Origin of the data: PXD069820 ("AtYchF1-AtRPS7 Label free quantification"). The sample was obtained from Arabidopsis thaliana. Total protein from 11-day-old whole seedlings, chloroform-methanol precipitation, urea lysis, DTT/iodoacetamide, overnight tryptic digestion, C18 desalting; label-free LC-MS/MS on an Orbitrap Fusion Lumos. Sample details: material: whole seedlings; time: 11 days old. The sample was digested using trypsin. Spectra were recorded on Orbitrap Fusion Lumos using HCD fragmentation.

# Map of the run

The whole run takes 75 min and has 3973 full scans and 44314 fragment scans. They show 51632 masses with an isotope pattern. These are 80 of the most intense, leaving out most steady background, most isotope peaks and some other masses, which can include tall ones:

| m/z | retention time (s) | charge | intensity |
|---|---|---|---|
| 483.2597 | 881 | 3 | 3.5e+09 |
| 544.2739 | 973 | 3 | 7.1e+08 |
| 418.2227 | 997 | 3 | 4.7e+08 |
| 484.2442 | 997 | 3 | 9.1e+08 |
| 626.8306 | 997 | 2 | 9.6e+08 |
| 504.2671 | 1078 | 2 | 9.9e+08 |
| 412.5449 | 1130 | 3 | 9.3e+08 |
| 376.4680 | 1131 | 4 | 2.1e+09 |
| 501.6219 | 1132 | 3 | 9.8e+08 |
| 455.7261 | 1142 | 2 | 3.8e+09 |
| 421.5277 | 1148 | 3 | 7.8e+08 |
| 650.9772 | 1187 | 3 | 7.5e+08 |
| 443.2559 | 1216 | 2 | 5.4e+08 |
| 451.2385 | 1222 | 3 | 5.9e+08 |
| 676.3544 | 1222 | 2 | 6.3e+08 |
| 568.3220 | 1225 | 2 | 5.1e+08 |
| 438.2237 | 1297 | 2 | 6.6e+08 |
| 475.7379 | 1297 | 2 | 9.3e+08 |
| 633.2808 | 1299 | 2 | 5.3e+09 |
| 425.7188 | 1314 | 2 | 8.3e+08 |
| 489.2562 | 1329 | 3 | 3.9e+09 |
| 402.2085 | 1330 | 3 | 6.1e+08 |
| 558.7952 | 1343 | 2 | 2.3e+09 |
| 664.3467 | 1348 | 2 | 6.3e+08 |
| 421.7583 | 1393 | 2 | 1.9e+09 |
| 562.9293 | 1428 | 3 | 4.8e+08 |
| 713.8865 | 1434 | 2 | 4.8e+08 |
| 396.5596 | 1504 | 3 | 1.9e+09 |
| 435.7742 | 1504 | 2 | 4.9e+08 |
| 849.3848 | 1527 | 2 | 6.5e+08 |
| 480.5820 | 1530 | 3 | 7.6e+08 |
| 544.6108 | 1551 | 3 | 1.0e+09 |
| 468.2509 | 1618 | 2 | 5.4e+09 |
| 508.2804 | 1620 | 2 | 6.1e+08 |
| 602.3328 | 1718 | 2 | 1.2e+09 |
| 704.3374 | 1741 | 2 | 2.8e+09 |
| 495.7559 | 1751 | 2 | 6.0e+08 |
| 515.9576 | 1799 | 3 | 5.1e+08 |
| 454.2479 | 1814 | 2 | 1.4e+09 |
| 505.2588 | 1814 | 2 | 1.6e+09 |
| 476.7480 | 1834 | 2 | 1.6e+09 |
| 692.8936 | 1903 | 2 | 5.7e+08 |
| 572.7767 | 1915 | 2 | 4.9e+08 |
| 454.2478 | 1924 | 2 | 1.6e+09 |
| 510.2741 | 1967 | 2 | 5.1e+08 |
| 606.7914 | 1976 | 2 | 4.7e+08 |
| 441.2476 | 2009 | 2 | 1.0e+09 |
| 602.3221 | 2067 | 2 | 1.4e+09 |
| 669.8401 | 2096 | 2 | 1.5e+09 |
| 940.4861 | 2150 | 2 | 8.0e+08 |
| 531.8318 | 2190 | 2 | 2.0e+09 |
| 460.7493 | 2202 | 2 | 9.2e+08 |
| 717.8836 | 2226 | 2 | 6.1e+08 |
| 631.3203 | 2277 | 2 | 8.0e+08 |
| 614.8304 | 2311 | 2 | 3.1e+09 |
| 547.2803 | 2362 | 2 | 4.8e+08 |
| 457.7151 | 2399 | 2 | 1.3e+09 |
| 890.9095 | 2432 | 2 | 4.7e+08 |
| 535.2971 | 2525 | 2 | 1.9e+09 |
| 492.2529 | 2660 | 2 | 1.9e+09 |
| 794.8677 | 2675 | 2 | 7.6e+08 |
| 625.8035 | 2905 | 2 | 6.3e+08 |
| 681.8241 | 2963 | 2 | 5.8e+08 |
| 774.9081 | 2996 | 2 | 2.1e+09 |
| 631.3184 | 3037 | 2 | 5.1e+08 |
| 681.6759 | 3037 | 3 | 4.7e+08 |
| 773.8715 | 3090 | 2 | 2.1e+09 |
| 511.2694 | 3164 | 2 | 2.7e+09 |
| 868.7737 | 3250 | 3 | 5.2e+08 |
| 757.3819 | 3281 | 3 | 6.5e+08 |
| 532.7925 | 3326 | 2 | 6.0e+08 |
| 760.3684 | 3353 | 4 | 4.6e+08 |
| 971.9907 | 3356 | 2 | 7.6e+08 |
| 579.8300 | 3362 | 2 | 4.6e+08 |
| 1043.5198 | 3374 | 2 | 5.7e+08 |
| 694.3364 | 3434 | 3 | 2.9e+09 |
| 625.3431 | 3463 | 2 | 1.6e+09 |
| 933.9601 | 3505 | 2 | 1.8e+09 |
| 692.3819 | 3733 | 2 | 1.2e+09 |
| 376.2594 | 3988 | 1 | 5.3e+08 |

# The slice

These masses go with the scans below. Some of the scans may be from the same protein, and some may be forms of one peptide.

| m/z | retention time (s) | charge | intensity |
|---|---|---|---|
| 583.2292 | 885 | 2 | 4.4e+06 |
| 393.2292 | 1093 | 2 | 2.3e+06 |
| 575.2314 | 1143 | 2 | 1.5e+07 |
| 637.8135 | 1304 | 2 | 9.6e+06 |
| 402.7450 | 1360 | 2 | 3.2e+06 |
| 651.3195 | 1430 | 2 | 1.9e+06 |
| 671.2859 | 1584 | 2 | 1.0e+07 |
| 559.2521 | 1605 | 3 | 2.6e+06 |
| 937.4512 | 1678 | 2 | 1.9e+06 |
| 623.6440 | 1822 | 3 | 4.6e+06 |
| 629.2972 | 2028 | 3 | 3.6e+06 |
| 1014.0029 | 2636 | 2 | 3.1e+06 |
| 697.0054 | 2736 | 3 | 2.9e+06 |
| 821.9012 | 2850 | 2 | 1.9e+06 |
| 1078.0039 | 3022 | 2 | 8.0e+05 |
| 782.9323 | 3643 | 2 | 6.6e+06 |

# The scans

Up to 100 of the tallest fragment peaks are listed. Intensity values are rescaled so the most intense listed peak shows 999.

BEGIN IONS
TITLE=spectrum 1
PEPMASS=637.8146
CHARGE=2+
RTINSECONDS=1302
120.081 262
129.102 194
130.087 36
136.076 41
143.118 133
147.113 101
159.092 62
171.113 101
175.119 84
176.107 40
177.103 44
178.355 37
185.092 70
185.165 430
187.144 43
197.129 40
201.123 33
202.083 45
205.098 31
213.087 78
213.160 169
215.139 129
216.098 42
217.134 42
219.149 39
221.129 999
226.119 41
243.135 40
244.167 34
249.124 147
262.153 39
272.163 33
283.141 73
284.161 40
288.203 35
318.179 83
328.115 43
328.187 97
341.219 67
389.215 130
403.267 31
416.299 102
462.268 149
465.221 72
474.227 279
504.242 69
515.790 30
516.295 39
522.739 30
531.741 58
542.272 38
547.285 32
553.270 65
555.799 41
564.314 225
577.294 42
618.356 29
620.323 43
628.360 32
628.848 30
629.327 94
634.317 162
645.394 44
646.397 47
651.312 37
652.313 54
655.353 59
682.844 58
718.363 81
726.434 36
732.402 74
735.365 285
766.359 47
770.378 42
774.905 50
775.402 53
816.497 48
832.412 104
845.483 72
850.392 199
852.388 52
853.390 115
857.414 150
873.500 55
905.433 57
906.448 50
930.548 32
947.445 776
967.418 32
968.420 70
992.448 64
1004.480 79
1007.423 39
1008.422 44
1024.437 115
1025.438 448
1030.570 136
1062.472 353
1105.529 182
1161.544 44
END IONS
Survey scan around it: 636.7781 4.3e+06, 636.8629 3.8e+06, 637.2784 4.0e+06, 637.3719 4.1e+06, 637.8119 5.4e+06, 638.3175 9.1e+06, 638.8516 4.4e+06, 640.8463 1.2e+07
Peptide matches:
  IVDPDTGDSLSR (prob. 0.99)
Protein: 4-coumarate--CoA ligase 1 (4CL1, Q42524)
Peak identities:
y1: 175.119
a2: 185.165
b2: 213.160
y2: 262.153
internal DPD: 328.115
b3: 328.187
y4: 462.268
y9-H2O²⁺: 465.221
y9²⁺: 474.227
y10-H2O²⁺: 522.739
y10²⁺: 531.741
y5: 577.294
y6: 634.317
y7: 735.365
y8: 850.392
y9: 947.445
y10: 1062.472
y11: 1161.544
Likely also present: AVTFSDLHTER/2 at m/z 638.32, with b2 171.113, b3 272.163, y4 542.272, y5 655.353, y6 770.378, y7 857.414, y8 1004.480, y9 1105.529

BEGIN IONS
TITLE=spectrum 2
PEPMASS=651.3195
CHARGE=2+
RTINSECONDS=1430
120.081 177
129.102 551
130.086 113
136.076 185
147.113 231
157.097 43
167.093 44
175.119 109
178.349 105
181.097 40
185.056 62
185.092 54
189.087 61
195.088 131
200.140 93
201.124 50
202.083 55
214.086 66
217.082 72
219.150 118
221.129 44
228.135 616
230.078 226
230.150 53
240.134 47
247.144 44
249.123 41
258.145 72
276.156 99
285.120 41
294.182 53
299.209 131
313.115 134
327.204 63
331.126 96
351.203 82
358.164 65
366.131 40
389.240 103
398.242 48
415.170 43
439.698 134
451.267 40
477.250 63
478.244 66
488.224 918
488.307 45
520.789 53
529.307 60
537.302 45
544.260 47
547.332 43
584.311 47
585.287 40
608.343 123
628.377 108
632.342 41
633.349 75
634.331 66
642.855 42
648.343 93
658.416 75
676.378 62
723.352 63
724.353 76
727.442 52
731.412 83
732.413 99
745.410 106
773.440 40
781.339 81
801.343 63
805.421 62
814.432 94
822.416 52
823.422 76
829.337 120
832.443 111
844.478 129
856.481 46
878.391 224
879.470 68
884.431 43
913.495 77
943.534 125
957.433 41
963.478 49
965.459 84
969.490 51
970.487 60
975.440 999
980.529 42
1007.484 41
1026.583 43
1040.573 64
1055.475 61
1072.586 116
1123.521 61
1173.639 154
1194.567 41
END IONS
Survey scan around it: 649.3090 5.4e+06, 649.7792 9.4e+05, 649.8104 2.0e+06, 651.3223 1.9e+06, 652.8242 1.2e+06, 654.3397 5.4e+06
Peptide matches:
  GGLVPPSC[+57.0215]C[+57.0215]AGVK (prob. 0.99)
Protein: Non-specific lipid-transfer protein 3 (LTP3, Q9LLR7)
Peak identities:
y1-H2O: 129.102
y1-NH3: 130.086
y1: 147.113
a3: 200.140
b3: 228.135
internal VPP: 294.182
a4: 299.209
b4: 327.204
y8²⁺: 439.698
y9²⁺: 488.224
b7: 608.343
y7: 781.339
y8: 878.391
y9-H2O: 957.433
y9: 975.440

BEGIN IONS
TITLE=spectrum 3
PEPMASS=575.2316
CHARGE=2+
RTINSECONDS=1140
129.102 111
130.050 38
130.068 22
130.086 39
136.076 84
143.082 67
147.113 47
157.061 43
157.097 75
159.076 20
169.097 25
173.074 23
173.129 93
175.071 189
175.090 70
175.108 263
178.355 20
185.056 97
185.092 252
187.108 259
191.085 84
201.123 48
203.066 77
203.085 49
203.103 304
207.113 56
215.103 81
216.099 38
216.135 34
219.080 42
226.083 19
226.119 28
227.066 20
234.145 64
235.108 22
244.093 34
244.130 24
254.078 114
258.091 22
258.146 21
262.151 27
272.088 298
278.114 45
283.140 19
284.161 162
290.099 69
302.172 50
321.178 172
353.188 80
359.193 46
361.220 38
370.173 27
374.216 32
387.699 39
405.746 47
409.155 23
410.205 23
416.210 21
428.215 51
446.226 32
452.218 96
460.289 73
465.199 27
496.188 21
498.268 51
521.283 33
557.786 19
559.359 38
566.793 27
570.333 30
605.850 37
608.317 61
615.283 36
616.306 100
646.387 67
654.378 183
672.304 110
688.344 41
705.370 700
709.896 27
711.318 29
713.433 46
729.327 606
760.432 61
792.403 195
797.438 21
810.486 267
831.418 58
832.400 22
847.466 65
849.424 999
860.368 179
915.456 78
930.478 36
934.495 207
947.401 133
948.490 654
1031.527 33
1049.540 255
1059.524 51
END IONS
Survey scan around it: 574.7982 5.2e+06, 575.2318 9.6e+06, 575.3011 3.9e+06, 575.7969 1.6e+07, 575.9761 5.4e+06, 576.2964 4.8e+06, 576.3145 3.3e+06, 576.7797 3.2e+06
Peptide matches:
  DSSMGGYMSSK (prob. 0.99)
Protein: Heat shock protein 90-3 (HSP90-3, P51818)
Peak identities:
y1-H2O: 129.102
y1-NH3: 130.086
immonium Y: 136.076
y1: 147.113
a2: 175.071
b2-H2O: 185.056
b2: 203.066
y2-H2O: 216.135
y2: 234.145
b3-H2O: 272.088
internal GGY: 278.114
b3: 290.099
y3: 321.178
internal MGGY: 409.155
y4: 452.218
y9-H2O²⁺: 465.199
y5: 615.283
y6: 672.304
y7-H2O: 711.318
y7: 729.327
y8: 860.368
y9: 947.401
Likely also present: DVSSNSVVVSR/2 at m/z 574.80, with b2 215.103, y2 262.151, y3 361.220, y4 460.289, y5 559.359, y6 646.387, y7 760.432, y8 847.466, y9 934.495

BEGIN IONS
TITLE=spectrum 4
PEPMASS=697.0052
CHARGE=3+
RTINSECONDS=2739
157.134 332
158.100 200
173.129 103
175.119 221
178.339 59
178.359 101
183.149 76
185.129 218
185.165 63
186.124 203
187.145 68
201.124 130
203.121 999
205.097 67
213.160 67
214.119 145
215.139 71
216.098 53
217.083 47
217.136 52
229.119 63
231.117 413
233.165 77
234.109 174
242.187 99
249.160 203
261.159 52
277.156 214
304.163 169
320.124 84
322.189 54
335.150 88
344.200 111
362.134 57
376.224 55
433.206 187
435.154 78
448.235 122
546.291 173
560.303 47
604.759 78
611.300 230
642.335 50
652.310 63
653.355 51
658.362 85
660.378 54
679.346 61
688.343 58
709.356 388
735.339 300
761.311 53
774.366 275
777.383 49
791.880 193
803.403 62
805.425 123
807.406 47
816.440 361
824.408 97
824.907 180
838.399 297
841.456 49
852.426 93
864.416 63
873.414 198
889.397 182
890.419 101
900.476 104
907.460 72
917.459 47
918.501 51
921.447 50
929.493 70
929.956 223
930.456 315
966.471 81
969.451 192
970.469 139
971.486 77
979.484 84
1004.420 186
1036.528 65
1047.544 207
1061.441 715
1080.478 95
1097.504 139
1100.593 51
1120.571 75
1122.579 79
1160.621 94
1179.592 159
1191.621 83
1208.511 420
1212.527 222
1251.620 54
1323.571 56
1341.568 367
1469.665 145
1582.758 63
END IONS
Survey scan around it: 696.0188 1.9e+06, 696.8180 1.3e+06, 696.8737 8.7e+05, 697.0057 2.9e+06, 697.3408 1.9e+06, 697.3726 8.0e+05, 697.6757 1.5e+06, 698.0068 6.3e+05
Peptide matches:
  MVLYLKEDQMEYIEER (prob. 0.50)
  MVLYLKEDQMEYLEER (prob. 0.50)
The sequence fits with Ile and with Leu.
Protein: Heat shock protein 90-3 (HSP90-3, P51818)
Peak identities under the best match:
y1: 175.119
a2: 203.121
b2: 231.117
y2: 304.163
b3: 344.200
internal VLY: 376.224
y3: 433.206
y4: 546.291
y5: 709.356
y11²⁺: 735.339
y12²⁺: 791.880
y6: 838.399
y13-H2O²⁺: 864.416
y13²⁺: 873.414
y14-NH3²⁺: 921.447
y14²⁺: 929.956
y14²⁺+i: 930.456
y7: 969.451
y15-H2O²⁺: 970.469
y15²⁺: 979.484
y8-NH3: 1080.478
y8: 1097.504
b9: 1120.571
y9: 1212.527
b10: 1251.620
y10-H2O: 1323.571
y10: 1341.568
y11: 1469.665
y12: 1582.758

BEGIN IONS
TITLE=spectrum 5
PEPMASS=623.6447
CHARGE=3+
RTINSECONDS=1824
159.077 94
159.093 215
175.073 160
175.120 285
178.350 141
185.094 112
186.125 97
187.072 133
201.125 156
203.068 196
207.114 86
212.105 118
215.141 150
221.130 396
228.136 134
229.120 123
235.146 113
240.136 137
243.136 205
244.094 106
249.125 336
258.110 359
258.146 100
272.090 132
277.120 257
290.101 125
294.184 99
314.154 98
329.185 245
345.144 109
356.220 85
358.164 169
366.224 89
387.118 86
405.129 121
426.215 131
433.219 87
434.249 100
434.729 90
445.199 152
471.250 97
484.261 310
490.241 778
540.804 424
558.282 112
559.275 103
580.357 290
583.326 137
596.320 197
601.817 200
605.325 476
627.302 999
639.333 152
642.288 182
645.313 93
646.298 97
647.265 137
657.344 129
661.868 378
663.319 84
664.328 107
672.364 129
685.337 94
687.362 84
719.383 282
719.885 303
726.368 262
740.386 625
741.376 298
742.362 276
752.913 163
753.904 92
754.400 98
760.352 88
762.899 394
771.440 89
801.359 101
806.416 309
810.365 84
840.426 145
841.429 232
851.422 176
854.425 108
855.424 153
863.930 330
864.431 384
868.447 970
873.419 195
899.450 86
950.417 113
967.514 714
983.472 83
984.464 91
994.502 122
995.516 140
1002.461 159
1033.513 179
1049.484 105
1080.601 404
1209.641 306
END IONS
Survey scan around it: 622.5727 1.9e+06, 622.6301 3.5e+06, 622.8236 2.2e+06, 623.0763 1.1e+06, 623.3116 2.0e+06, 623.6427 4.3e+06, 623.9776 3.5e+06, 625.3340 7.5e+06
Peptide matches:
  AADSSDLELVQLHGNGSR (prob. 0.99)
Protein: N-(5'-phosphoribosyl)anthranilate isomerase 2, chloroplastic (PAI2, Q42527) (or a close relative)
Peak identities:
internal AD-CO: 159.077
internal SS: 175.073
y1: 175.120
internal AD: 187.072
internal DL-CO: 201.125
internal DS: 203.068
internal LE-CO: 215.141
internal VQ: 228.136
internal DL: 229.120
internal LE: 243.136
b3: 258.110
internal DSS-H2O: 272.090
internal DSS: 290.101
y6²⁺: 314.154
b4: 345.144
internal LEL: 356.220
internal DLE: 358.164
internal DSSD: 405.129
y8-NH3²⁺: 426.215
y4: 433.219
y8²⁺: 434.729
internal SDLE: 445.199
internal DLEL: 471.250
y9²⁺: 484.261
y5: 490.241
y10²⁺: 540.804
y11-H2O²⁺: 596.320
y11²⁺: 605.325
y6: 627.302
y12²⁺: 661.868
y13²⁺: 719.383
y13²⁺+i: 719.885
y7: 740.386
y14²⁺: 762.899
y15²⁺: 806.416
y8-NH3: 851.422
y16-NH3²⁺: 855.424
y16²⁺: 863.930
y16²⁺+i: 864.431
y8: 868.447
y17²⁺: 899.450
y9: 967.514
b10-H2O: 983.472
y10: 1080.601
y11: 1209.641

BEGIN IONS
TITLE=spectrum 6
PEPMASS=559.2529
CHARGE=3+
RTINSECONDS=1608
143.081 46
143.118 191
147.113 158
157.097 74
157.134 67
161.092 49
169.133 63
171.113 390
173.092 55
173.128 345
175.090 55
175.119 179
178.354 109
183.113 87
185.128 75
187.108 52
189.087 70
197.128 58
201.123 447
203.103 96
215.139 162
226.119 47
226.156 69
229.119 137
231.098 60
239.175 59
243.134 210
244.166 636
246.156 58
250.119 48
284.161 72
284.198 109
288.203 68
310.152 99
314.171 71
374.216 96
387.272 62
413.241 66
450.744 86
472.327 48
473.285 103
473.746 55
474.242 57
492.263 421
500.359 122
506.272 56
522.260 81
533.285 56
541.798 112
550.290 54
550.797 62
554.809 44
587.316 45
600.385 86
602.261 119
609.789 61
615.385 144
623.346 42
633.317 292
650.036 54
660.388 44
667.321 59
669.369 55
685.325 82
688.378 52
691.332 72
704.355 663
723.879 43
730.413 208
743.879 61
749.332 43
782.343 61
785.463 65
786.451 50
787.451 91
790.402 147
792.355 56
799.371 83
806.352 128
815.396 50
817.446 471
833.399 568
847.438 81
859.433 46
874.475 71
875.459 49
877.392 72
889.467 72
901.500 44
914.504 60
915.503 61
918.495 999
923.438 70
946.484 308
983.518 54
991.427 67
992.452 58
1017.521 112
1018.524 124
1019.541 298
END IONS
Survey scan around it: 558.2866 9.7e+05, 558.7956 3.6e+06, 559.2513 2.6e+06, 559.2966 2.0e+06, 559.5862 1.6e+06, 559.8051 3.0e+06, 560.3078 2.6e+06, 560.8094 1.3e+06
Peptide matches:
  TAHYEFGANYYDPK (prob. 0.90)
Protein: Mitochondrial import receptor subunit TOM40-1 (TOM40-1, Q9LHE5)
Peak identities:
y1: 147.113
b2: 173.092
y2-H2O: 226.156
y2: 244.166
b3: 310.152
y4: 522.260
b5: 602.261
y5-H2O: 667.321
y5: 685.325
b6: 749.332
y6-NH3: 782.343
y6: 799.371
b7: 806.352
b8: 877.392
b9: 991.427

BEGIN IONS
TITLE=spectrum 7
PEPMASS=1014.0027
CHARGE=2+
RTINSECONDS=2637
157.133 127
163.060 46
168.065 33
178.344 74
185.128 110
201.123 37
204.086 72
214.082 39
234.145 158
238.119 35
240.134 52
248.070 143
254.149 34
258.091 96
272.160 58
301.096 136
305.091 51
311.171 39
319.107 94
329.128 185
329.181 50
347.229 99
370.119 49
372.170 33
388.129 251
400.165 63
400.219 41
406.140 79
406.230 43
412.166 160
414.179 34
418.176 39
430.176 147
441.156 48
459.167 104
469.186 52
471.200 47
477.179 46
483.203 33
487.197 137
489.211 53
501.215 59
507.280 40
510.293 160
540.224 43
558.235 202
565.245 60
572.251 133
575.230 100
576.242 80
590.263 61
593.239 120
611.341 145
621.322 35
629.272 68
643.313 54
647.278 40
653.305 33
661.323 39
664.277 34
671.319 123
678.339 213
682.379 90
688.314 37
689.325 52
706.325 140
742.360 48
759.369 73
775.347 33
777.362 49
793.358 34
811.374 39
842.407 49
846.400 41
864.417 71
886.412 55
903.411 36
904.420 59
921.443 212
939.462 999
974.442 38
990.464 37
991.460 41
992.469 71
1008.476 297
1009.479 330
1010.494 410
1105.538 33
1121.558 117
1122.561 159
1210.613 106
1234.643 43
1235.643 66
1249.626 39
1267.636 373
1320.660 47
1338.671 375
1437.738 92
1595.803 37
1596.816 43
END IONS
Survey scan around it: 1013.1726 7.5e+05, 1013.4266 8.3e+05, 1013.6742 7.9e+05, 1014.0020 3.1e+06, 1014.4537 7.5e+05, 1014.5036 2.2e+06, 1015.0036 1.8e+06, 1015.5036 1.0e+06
Peptide matches:
  AISC[+57.0215]GTVAGSLAPC[+57.0215]ATYLSK (prob. 0.99)
Protein: Non-specific lipid-transfer protein 3 (LTP3, Q9LLR7)
Peak identities:
a2: 157.133
b2: 185.128
internal IS: 201.123
y2: 234.145
internal SC[+57.0215]: 248.070
b3-H2O: 254.149
internal PC[+57.0215]: 258.091
b3: 272.160
internal C[+57.0215]GT-H2O: 301.096
internal SC[+57.0215]G: 305.091
internal C[+57.0215]GT: 319.107
internal APC[+57.0215]: 329.128
internal GTVA: 329.181
y3: 347.229
internal APC[+57.0215]A: 400.165
internal SC[+57.0215]GT: 406.140
b4-H2O: 414.179
internal ISC[+57.0215]G: 418.176
internal PC[+57.0215]AT: 430.176
b5-H2O: 471.200
b5: 489.211
y4: 510.293
b6-H2O: 572.251
b6: 590.263
internal PC[+57.0215]ATY: 593.239
y5: 611.341
y13-NH3²⁺: 661.323
b7-H2O: 671.319
y6: 682.379
b7: 689.325
internal PC[+57.0215]ATYL: 706.325
b8-H2O: 742.360
y7: 842.407
b10-H2O: 886.412
b10: 904.420
y8-H2O: 921.443
y8: 939.462
y9: 1010.494
y11: 1210.613
y12-H2O: 1249.626
y12: 1267.636
y13-H2O: 1320.660
y13: 1338.671
y14: 1437.738
y16: 1595.803
y16+i: 1596.816

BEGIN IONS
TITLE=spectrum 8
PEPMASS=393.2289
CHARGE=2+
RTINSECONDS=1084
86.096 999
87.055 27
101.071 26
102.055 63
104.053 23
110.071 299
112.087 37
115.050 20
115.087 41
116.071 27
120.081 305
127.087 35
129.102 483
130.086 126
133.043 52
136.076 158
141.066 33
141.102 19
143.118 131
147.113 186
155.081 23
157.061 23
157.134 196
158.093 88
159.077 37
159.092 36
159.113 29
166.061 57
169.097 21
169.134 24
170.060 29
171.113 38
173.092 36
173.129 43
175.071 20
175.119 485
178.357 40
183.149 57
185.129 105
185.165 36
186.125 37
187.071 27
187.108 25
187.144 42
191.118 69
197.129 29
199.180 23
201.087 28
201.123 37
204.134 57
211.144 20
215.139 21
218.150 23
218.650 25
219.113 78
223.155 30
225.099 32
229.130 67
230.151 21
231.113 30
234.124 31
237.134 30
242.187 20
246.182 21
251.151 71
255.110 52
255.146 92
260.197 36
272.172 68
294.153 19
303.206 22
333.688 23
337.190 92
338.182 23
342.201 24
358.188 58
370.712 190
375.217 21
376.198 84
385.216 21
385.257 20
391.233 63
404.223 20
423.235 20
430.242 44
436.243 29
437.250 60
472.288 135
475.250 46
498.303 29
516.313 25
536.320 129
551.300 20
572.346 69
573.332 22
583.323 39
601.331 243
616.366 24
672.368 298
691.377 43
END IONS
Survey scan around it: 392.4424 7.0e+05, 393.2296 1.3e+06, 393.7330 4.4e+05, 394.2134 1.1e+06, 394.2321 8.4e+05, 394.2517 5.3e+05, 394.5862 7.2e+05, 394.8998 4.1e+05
Peptide matches:
  IAESLPR (prob. 0.99)
Protein: hypothetical protein (At3g10405, A0A384LNT5)
Peak identities:
immonium L/I: 86.096
immonium E: 102.055
immonium R-NH3: 112.087
a2: 157.134
y1-NH3: 158.093
y1: 175.119
b2: 185.129
y2-NH3: 255.146
y2: 272.172
y3: 385.257
y4: 472.288
y5-H2O: 583.323
y5: 601.331
y6: 672.368

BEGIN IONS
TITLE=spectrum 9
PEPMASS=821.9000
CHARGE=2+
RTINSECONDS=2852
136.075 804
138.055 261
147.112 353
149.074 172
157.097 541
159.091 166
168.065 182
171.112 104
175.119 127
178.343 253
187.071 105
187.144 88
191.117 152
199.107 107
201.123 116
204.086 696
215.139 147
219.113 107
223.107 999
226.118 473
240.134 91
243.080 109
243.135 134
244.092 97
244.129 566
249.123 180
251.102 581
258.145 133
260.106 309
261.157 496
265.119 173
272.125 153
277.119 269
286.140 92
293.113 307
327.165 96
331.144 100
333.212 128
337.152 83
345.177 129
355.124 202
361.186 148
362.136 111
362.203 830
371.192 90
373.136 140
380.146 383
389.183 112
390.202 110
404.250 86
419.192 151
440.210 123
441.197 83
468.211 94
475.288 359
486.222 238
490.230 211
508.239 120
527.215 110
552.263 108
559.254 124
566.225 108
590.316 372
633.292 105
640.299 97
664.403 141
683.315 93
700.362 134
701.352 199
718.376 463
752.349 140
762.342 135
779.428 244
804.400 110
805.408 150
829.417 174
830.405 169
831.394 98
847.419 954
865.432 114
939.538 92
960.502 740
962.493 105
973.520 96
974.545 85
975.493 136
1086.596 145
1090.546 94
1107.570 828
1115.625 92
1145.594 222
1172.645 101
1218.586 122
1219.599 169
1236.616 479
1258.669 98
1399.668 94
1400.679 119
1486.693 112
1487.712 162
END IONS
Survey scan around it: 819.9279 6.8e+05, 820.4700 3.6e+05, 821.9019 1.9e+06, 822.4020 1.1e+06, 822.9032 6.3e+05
Peptide matches:
  GVSYEFLEQDITNK (prob. 0.99)
Protein: Glutathione S-transferase U7 (GSTU7, Q9ZW24)
Peak identities:
immonium Y: 136.075
y1: 147.112
b2: 157.097
internal IT-CO: 187.144
internal IT: 215.139
internal SY-CO: 223.107
b3-H2O: 226.118
internal LE: 243.135
internal QD: 244.092
b3: 244.129
internal EF-CO: 249.123
internal SY: 251.102
y2: 261.157
internal YE-CO: 265.119
internal EF: 277.119
internal YE: 293.113
y3-NH3: 345.177
internal EQD-H2O: 355.124
internal SYE-H2O: 362.136
y3: 362.203
internal LEQ: 371.192
internal EQD: 373.136
internal SYE: 380.146
b4-H2O: 389.183
internal EFL: 390.202
y4: 475.288
internal LEQD: 486.222
internal SYEF: 527.215
y5: 590.316
b6: 683.315
y6-H2O: 700.362
y6-NH3: 701.352
y6: 718.376
y7-H2O: 829.417
y7: 847.419
y8: 960.502
y9-NH3: 1090.546
y9: 1107.570
y10-H2O: 1218.586
y10-NH3: 1219.599
y10: 1236.616
y11: 1399.668
y11+i: 1400.679
y12: 1486.693

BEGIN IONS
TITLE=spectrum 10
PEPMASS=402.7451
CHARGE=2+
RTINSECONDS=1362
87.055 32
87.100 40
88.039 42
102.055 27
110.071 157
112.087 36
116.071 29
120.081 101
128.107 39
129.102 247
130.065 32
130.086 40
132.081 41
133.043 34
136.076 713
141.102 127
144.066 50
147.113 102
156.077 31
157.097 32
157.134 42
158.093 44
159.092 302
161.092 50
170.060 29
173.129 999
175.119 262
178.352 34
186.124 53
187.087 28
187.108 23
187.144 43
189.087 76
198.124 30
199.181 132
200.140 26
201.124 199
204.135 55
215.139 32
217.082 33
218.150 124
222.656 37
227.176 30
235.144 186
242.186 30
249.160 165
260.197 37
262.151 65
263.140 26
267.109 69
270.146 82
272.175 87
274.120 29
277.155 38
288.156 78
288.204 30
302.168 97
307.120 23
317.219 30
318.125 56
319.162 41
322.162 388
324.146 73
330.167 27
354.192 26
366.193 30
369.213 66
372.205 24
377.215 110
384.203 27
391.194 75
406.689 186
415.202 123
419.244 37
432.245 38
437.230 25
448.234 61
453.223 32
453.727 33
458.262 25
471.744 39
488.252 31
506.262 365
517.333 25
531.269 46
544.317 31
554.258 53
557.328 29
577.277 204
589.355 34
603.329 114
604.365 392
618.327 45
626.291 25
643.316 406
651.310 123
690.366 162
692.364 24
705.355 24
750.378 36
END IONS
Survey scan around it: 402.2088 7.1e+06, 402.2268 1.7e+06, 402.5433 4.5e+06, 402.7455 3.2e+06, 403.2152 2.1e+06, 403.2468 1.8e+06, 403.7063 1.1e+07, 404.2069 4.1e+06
Peptide matches:
  SISLSVAK (prob. 0.95)
Protein: N-(5'-phosphoribosyl)anthranilate isomerase 2, chloroplastic (PAI2, Q42527) (or a close relative)
Peak identities:
y1-H2O: 129.102
y1-NH3: 130.086
y1: 147.113
a2: 173.129
y2-H2O: 200.140
b2: 201.124
y2: 218.150
b3-H2O: 270.146
b3: 288.156
y3: 317.219
y5: 517.333
y6: 604.365
Likely also present: TSWLDGK/2 at m/z 403.71, with b2 189.087, y2 204.135, y3 319.162, y4 432.245, b4 488.252, y5 618.327, y6 705.355

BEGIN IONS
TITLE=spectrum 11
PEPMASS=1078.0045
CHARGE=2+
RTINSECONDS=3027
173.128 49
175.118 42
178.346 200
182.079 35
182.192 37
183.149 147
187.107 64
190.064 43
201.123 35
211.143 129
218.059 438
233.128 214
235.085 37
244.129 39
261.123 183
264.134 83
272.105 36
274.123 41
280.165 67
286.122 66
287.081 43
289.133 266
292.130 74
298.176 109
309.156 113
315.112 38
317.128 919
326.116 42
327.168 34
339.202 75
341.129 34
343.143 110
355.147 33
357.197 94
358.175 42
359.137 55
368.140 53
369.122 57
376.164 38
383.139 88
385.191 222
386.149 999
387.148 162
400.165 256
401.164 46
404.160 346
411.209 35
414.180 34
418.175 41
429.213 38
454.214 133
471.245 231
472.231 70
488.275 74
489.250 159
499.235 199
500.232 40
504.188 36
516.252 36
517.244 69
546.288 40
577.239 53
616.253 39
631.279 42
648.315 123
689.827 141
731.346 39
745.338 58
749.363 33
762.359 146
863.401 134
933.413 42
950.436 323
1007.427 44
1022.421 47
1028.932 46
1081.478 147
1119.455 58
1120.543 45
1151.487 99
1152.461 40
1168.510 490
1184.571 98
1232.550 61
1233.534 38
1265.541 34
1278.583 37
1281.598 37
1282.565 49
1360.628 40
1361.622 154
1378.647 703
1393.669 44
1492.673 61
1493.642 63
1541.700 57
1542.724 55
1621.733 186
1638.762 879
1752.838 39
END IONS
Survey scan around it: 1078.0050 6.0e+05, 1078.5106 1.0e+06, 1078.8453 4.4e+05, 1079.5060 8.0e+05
Peptide matches:
  C[+57.0215]GVSIPYPISMSTNC[+57.0215]NNIK (prob. 0.99)
Protein: Non-specific lipid-transfer protein 3 (LTP3, Q9LLR7)
Peak identities:
internal SI-CO: 173.128
internal IP-CO: 183.149
internal VS: 187.107
a2: 190.064
internal SI: 201.123
internal IP: 211.143
b2: 218.059
internal PY-CO: 233.128
internal GVS: 244.129
internal PY: 261.123
internal SIP-H2O: 280.165
a3: 289.133
internal SIP: 298.176
b3: 317.128
internal PYP: 358.175
a4: 376.164
b4-H2O: 386.149
b4: 404.160
a5: 489.250
b5-H2O: 499.235
internal PISMS: 516.252
b5: 517.244
y5: 648.315
y12²⁺: 689.827
y6: 762.359
y7: 863.401
y8-NH3: 933.413
y8: 950.436
y9: 1081.478
y10-NH3: 1151.487
y10: 1168.510
y11: 1281.598
y12-H2O: 1360.628
y12-NH3: 1361.622
y12: 1378.647
y13: 1541.700
y14-NH3: 1621.733
y14: 1638.762

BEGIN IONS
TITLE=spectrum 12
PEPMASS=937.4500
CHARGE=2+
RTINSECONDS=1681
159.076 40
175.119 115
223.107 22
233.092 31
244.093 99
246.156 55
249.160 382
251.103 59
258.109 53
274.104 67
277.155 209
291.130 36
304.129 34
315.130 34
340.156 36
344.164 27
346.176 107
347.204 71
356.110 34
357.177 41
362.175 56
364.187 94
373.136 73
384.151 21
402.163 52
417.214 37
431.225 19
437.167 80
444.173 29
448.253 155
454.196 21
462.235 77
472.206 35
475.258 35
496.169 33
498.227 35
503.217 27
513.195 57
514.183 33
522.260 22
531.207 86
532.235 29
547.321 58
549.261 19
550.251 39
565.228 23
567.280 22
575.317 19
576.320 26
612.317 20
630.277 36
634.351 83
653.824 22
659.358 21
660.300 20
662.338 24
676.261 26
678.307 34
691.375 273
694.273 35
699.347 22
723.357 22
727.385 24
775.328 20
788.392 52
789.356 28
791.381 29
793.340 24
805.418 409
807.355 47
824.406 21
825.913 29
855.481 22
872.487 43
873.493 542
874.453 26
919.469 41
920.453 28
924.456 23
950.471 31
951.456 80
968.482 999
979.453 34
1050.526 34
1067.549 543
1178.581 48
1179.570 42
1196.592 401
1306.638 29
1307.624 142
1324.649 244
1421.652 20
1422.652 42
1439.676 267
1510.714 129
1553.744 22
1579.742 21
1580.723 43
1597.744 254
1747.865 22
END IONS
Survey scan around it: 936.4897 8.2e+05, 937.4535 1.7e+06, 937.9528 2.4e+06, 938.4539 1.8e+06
Peptide matches:
  IYSADQEVYNGSVTTAR (prob. 0.99)
Protein: Peroxisomal membrane protein PEX14 (PEX14, Q9FXT6)
Peak identities:
internal SA: 159.076
y1: 175.119
internal YS-CO: 223.107
internal YS-H2O: 233.092
internal DQ: 244.093
y2: 246.156
a2: 249.160
internal YS: 251.103
internal QE: 258.109
internal SAD: 274.104
b2: 277.155
internal ADQ: 315.130
b3-H2O: 346.176
y3: 347.204
internal QEV: 357.177
b3: 364.187
internal DQE: 373.136
internal SADQ: 402.163
b4-H2O: 417.214
y4-NH3: 431.225
internal YSAD: 437.167
internal ADQE: 444.173
y4: 448.253
internal DQEV: 472.206
a5: 522.260
b5-H2O: 532.235
y5: 547.321
b5: 550.251
y6: 634.351
y12-H2O²⁺: 653.824
b6-H2O: 660.300
b6: 678.307
y7: 691.375
y8-NH3: 788.392
y8: 805.418
b7: 807.355
y9-H2O: 950.471
y9-NH3: 951.456
y9: 968.482
y10-NH3: 1050.526
y10: 1067.549
y11-H2O: 1178.581
y11-NH3: 1179.570
y11: 1196.592
y12-H2O: 1306.638
y12-NH3: 1307.624
y12: 1324.649
y13-NH3: 1422.652
y13: 1439.676
y14: 1510.714
y15-H2O: 1579.742
y15-NH3: 1580.723
y15: 1597.744

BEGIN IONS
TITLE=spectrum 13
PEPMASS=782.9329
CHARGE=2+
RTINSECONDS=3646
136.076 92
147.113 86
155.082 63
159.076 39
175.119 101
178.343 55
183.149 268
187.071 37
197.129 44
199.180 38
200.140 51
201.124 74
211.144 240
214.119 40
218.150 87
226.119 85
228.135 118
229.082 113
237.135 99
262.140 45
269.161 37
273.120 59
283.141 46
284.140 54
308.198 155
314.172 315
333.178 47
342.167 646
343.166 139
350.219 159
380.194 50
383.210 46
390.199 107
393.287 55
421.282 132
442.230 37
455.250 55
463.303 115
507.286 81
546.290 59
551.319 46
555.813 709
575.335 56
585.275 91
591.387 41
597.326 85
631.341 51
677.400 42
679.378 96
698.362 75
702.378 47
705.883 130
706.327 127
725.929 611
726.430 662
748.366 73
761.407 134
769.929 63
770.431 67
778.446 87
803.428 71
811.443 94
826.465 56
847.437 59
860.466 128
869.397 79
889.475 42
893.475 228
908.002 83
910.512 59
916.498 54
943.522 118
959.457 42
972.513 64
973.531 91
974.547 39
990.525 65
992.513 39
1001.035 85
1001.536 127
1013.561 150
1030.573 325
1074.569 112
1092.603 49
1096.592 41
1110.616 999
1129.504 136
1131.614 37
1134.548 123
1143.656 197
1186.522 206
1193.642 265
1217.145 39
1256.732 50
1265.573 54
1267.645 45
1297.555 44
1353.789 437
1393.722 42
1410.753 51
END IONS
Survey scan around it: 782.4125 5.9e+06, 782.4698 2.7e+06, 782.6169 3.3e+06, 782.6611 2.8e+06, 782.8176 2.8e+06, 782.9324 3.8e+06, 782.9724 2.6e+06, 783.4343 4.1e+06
Peptide matches:
  [+42.0106]-ADLLPPLTAAQVDAK (prob. 0.99)
Protein: Mitochondrial import receptor subunit TOM40-1 (TOM40-1, Q9LHE5)
Peak identities:
y1: 147.113
y2-H2O: 200.140
y2-NH3: 201.124
y2: 218.150
b2: 229.082
internal LPP: 308.198
a3: 314.172
y3: 333.178
b3: 342.167
internal LLPP: 421.282
b4: 455.250
y10²⁺: 507.286
internal PPLTAA: 551.319
y11²⁺: 555.813
y6: 631.341
y7: 702.378
y8: 803.428
y10: 1013.561
y11-H2O: 1092.603
y11: 1110.616
Likely also present: KGGAFTGEVSAEMLVNLDIPWVILGHSER/4 at m/z 782.16, with y1 175.119, y5 585.275, y6 698.362, b8 748.366, y7 811.443, b9 847.437, y8 910.512, y9 1096.592, b12 1134.548, y10 1193.642

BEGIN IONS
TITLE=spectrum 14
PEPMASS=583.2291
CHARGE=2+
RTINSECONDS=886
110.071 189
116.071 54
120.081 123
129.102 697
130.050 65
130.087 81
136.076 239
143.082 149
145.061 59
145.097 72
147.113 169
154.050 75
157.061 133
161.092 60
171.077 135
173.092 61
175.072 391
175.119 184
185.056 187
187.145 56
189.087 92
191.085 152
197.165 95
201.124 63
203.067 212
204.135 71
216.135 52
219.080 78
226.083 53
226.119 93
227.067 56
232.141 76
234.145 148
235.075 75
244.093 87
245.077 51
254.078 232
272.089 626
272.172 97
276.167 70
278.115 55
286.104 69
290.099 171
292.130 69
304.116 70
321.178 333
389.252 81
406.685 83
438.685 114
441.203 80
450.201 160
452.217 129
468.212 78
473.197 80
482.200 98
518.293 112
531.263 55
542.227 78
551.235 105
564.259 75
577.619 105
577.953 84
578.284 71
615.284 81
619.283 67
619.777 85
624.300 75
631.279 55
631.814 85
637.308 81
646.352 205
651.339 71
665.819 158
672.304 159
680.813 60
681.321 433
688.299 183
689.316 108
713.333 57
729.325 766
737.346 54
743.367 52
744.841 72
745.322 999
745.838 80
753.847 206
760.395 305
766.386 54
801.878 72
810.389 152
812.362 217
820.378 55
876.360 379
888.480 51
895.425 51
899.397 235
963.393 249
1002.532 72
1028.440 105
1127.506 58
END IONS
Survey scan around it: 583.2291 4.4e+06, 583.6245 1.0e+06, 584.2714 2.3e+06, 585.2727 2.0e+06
Relative to scan 3, this peptide measures about 16.00 Da heavier. Recurring here: that scan's b2, b3, y1, y2 and y3. Moved by the same mass: scan 3's y4 to 468.212, y5 to 631.279, y6 to 688.299, y7 to 745.322, y8 to 876.360.
Peptide matches:
  DSSMGGYM[+15.9949]SSK (prob. 0.60)
  DSSM[+15.9949]GGYMSSK (prob. 0.35)
The site of the modification is ambiguous.
Protein: Heat shock protein 90-3 (HSP90-3, P51818)
Peak identities under the best match:
y1-H2O: 129.102
y1-NH3: 130.087
immonium Y: 136.076
y1: 147.113
a2: 175.072
b2-H2O: 185.056
b2: 203.067
y2-H2O: 216.135
y2: 234.145
b3-H2O: 272.089
internal GGY: 278.115
b3: 290.099
y3: 321.178
y8-CH4SO²⁺: 406.685
y8²⁺: 438.685
y4-H2O: 450.201
y4: 468.212
y9-H2O²⁺: 473.197
y9²⁺: 482.200
prec-CH4SO²⁺: 551.235
y6-CH4SO: 624.300
y5: 631.279
y7-CH4SO: 681.321
y6: 688.299
y7: 745.322
y8-CH4SO: 812.362
y8: 876.360
y9-CH4SO: 899.397
y9: 963.393

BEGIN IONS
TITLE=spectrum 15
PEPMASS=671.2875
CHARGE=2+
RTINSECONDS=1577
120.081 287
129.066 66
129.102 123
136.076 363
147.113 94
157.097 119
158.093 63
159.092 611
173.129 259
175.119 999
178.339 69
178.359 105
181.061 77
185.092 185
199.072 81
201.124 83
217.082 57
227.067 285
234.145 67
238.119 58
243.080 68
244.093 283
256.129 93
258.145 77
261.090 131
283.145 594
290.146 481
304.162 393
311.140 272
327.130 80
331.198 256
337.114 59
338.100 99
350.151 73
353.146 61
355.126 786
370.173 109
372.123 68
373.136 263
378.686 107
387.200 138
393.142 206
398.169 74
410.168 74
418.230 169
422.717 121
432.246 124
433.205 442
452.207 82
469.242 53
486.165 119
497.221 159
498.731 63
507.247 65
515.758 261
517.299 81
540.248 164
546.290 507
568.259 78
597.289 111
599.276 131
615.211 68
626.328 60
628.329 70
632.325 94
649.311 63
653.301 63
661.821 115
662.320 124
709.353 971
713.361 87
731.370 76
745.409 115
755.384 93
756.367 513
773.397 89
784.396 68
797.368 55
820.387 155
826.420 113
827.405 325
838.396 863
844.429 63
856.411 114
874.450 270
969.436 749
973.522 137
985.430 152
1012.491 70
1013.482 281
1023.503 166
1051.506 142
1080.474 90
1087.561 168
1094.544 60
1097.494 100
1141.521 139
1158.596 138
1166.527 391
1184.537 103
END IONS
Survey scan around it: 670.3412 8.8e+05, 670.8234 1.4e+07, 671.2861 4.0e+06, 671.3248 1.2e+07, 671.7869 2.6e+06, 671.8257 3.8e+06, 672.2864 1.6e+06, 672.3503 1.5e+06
Peptide matches:
  EDQMEYIEER (prob. 0.50)
  EDQMEYLEER (prob. 0.50)
The sequence fits with Ile and with Leu.
Protein: Heat shock protein 90-3 (HSP90-3, P51818) (or a close relative)
Peak identities under the best match:
immonium Y: 136.076
y1-NH3: 158.093
y1: 175.119
a2: 217.082
b2-H2O: 227.067
y2: 304.162
b3-H2O: 355.126
b3: 373.136
y3: 433.205
b4-H2O: 486.165
y8-H2O²⁺: 540.248
y4: 546.290
b5-H2O: 615.211
y5: 709.353
y6-H2O: 820.387
y6: 838.396
y7: 969.436
y8-NH3: 1080.474
y8: 1097.494
Likely also present: SPANVEIDVSPSK/2 at m/z 671.85, with y1 147.113, b2 185.092, y2 234.145, b3 256.129, y3 331.198, b4 370.173, y4 418.230, b5 469.242, y5 517.299, y6 632.325, y7 745.409, y8 874.450, y9 973.522, b10 1012.491, y10 1087.561, y11 1158.596

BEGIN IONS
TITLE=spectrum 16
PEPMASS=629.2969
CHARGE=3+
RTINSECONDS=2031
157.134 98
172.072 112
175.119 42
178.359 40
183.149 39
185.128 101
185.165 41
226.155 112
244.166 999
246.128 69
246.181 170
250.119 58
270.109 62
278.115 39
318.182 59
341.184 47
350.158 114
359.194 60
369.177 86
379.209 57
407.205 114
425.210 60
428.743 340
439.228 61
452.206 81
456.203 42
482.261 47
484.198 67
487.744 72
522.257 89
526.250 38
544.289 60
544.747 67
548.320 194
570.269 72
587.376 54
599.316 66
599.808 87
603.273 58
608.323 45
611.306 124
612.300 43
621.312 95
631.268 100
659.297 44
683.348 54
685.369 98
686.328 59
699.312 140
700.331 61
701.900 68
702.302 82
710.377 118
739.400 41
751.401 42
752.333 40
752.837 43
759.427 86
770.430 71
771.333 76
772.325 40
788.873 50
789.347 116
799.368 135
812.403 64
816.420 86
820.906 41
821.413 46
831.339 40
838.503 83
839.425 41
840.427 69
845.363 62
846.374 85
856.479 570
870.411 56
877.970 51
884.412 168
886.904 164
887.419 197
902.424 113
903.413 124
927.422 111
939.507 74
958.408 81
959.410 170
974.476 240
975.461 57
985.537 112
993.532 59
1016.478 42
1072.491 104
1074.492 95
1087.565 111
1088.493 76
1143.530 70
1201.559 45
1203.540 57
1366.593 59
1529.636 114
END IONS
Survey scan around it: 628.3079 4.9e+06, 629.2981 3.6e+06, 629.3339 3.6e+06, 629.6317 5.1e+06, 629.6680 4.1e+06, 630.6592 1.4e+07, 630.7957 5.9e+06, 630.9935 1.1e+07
Against scan 6, this peptide measures about 210.13 Da heavier. Shared peaks include that scan's y2, y4 and y6. Moved by the same mass: that scan's b5 to 812.403 (b7 here), b7 to 1016.478 (b9 here), b9 to 1201.559 (b11 here).
Peptide matches:
  IPTAHYEFGANYYDPK (prob. 0.99)
Protein: Mitochondrial import receptor subunit TOM40-1 (TOM40-1, Q9LHE5)
Peak identities:
a2: 183.149
y2-H2O: 226.155
y2: 244.166
y3-H2O: 341.184
y3: 359.194
internal PTAH: 407.205
y4: 522.257
internal PTAHY: 570.269
b6: 683.348
internal PTAHYE: 699.312
y12²⁺: 752.333
y12²⁺+i: 752.837
y6: 799.368
b7: 812.403
y7: 870.411
y15²⁺: 886.904
y8: 927.422
b9: 1016.478
y9: 1074.492
b11: 1201.559
y10: 1203.540
y11: 1366.593
Likely also present: MSQHFASLKPGDVLEVK/3 at m/z 629.33, with y2 246.181, b4 484.198, y5 587.376, b5 631.268, b6 702.302, y7 759.427, y8 856.479, b8 902.424

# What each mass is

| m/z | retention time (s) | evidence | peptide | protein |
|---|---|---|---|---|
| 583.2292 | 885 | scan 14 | DSSMGGYM[+15.9949]SSK (site uncertain) | HSP90-3 |
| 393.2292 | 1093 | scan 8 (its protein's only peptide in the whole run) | IAESLPR | hypothetical protein (A0A384LNT5) (rests on one peptide) |
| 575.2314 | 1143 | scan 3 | DSSMGGYMSSK | HSP90-3 |
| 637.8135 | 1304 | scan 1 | IVDPDTGDSLSR | 4CL1 |
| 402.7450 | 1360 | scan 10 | SISLSVAK | PAI2 (or a close relative) |
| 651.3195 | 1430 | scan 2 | GGLVPPSC[+57.0215]C[+57.0215]AGVK | LTP3 |
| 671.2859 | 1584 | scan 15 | EDQMEYIEER (I or L uncertain) | HSP90-3 (or a close relative) |
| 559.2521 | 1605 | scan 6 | TAHYEFGANYYDPK | TOM40-1 |
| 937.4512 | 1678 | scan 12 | IYSADQEVYNGSVTTAR | PEX14 |
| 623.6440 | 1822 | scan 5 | AADSSDLELVQLHGNGSR | PAI2 (or a close relative) |
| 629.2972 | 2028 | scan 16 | IPTAHYEFGANYYDPK | TOM40-1 |
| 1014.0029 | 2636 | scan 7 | AISC[+57.0215]GTVAGSLAPC[+57.0215]ATYLSK | LTP3 |
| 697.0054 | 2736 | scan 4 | MVLYLKEDQMEYIEER (I or L uncertain) | HSP90-3 |
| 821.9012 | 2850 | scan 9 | GVSYEFLEQDITNK | GSTU7 |
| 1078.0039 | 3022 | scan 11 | C[+57.0215]GVSIPYPISMSTNC[+57.0215]NNIK | LTP3 |
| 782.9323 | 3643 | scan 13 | [+42.0106]-ADLLPPLTAAQVDAK | TOM40-1 |

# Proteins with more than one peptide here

- Scans 2, 7 and 11: 3 peptides of Non-specific lipid-transfer protein 3 (LTP3, Q9LLR7). These scans cover residues 24-56 and 97-115 of its 115 residues.
- Scans 3, 4, 14 and 15: 3 peptides of Heat shock protein 90-3 (HSP90-3, P51818). These scans cover residues 174-189 and 592-602 of its 699 residues. 1 of the peptides could also come from a close relative.
- Scans 5 and 10: 2 peptides of N-(5'-phosphoribosyl)anthranilate isomerase 2, chloroplastic (PAI2, Q42527). These scans cover residues 101-108 and 136-153 of its 275 residues. Each could also come from a close relative.
- Scans 6, 13 and 16: 3 peptides of Mitochondrial import receptor subunit TOM40-1 (TOM40-1, Q9LHE5). These scans cover residues 2-16 and 89-104 of its 309 residues.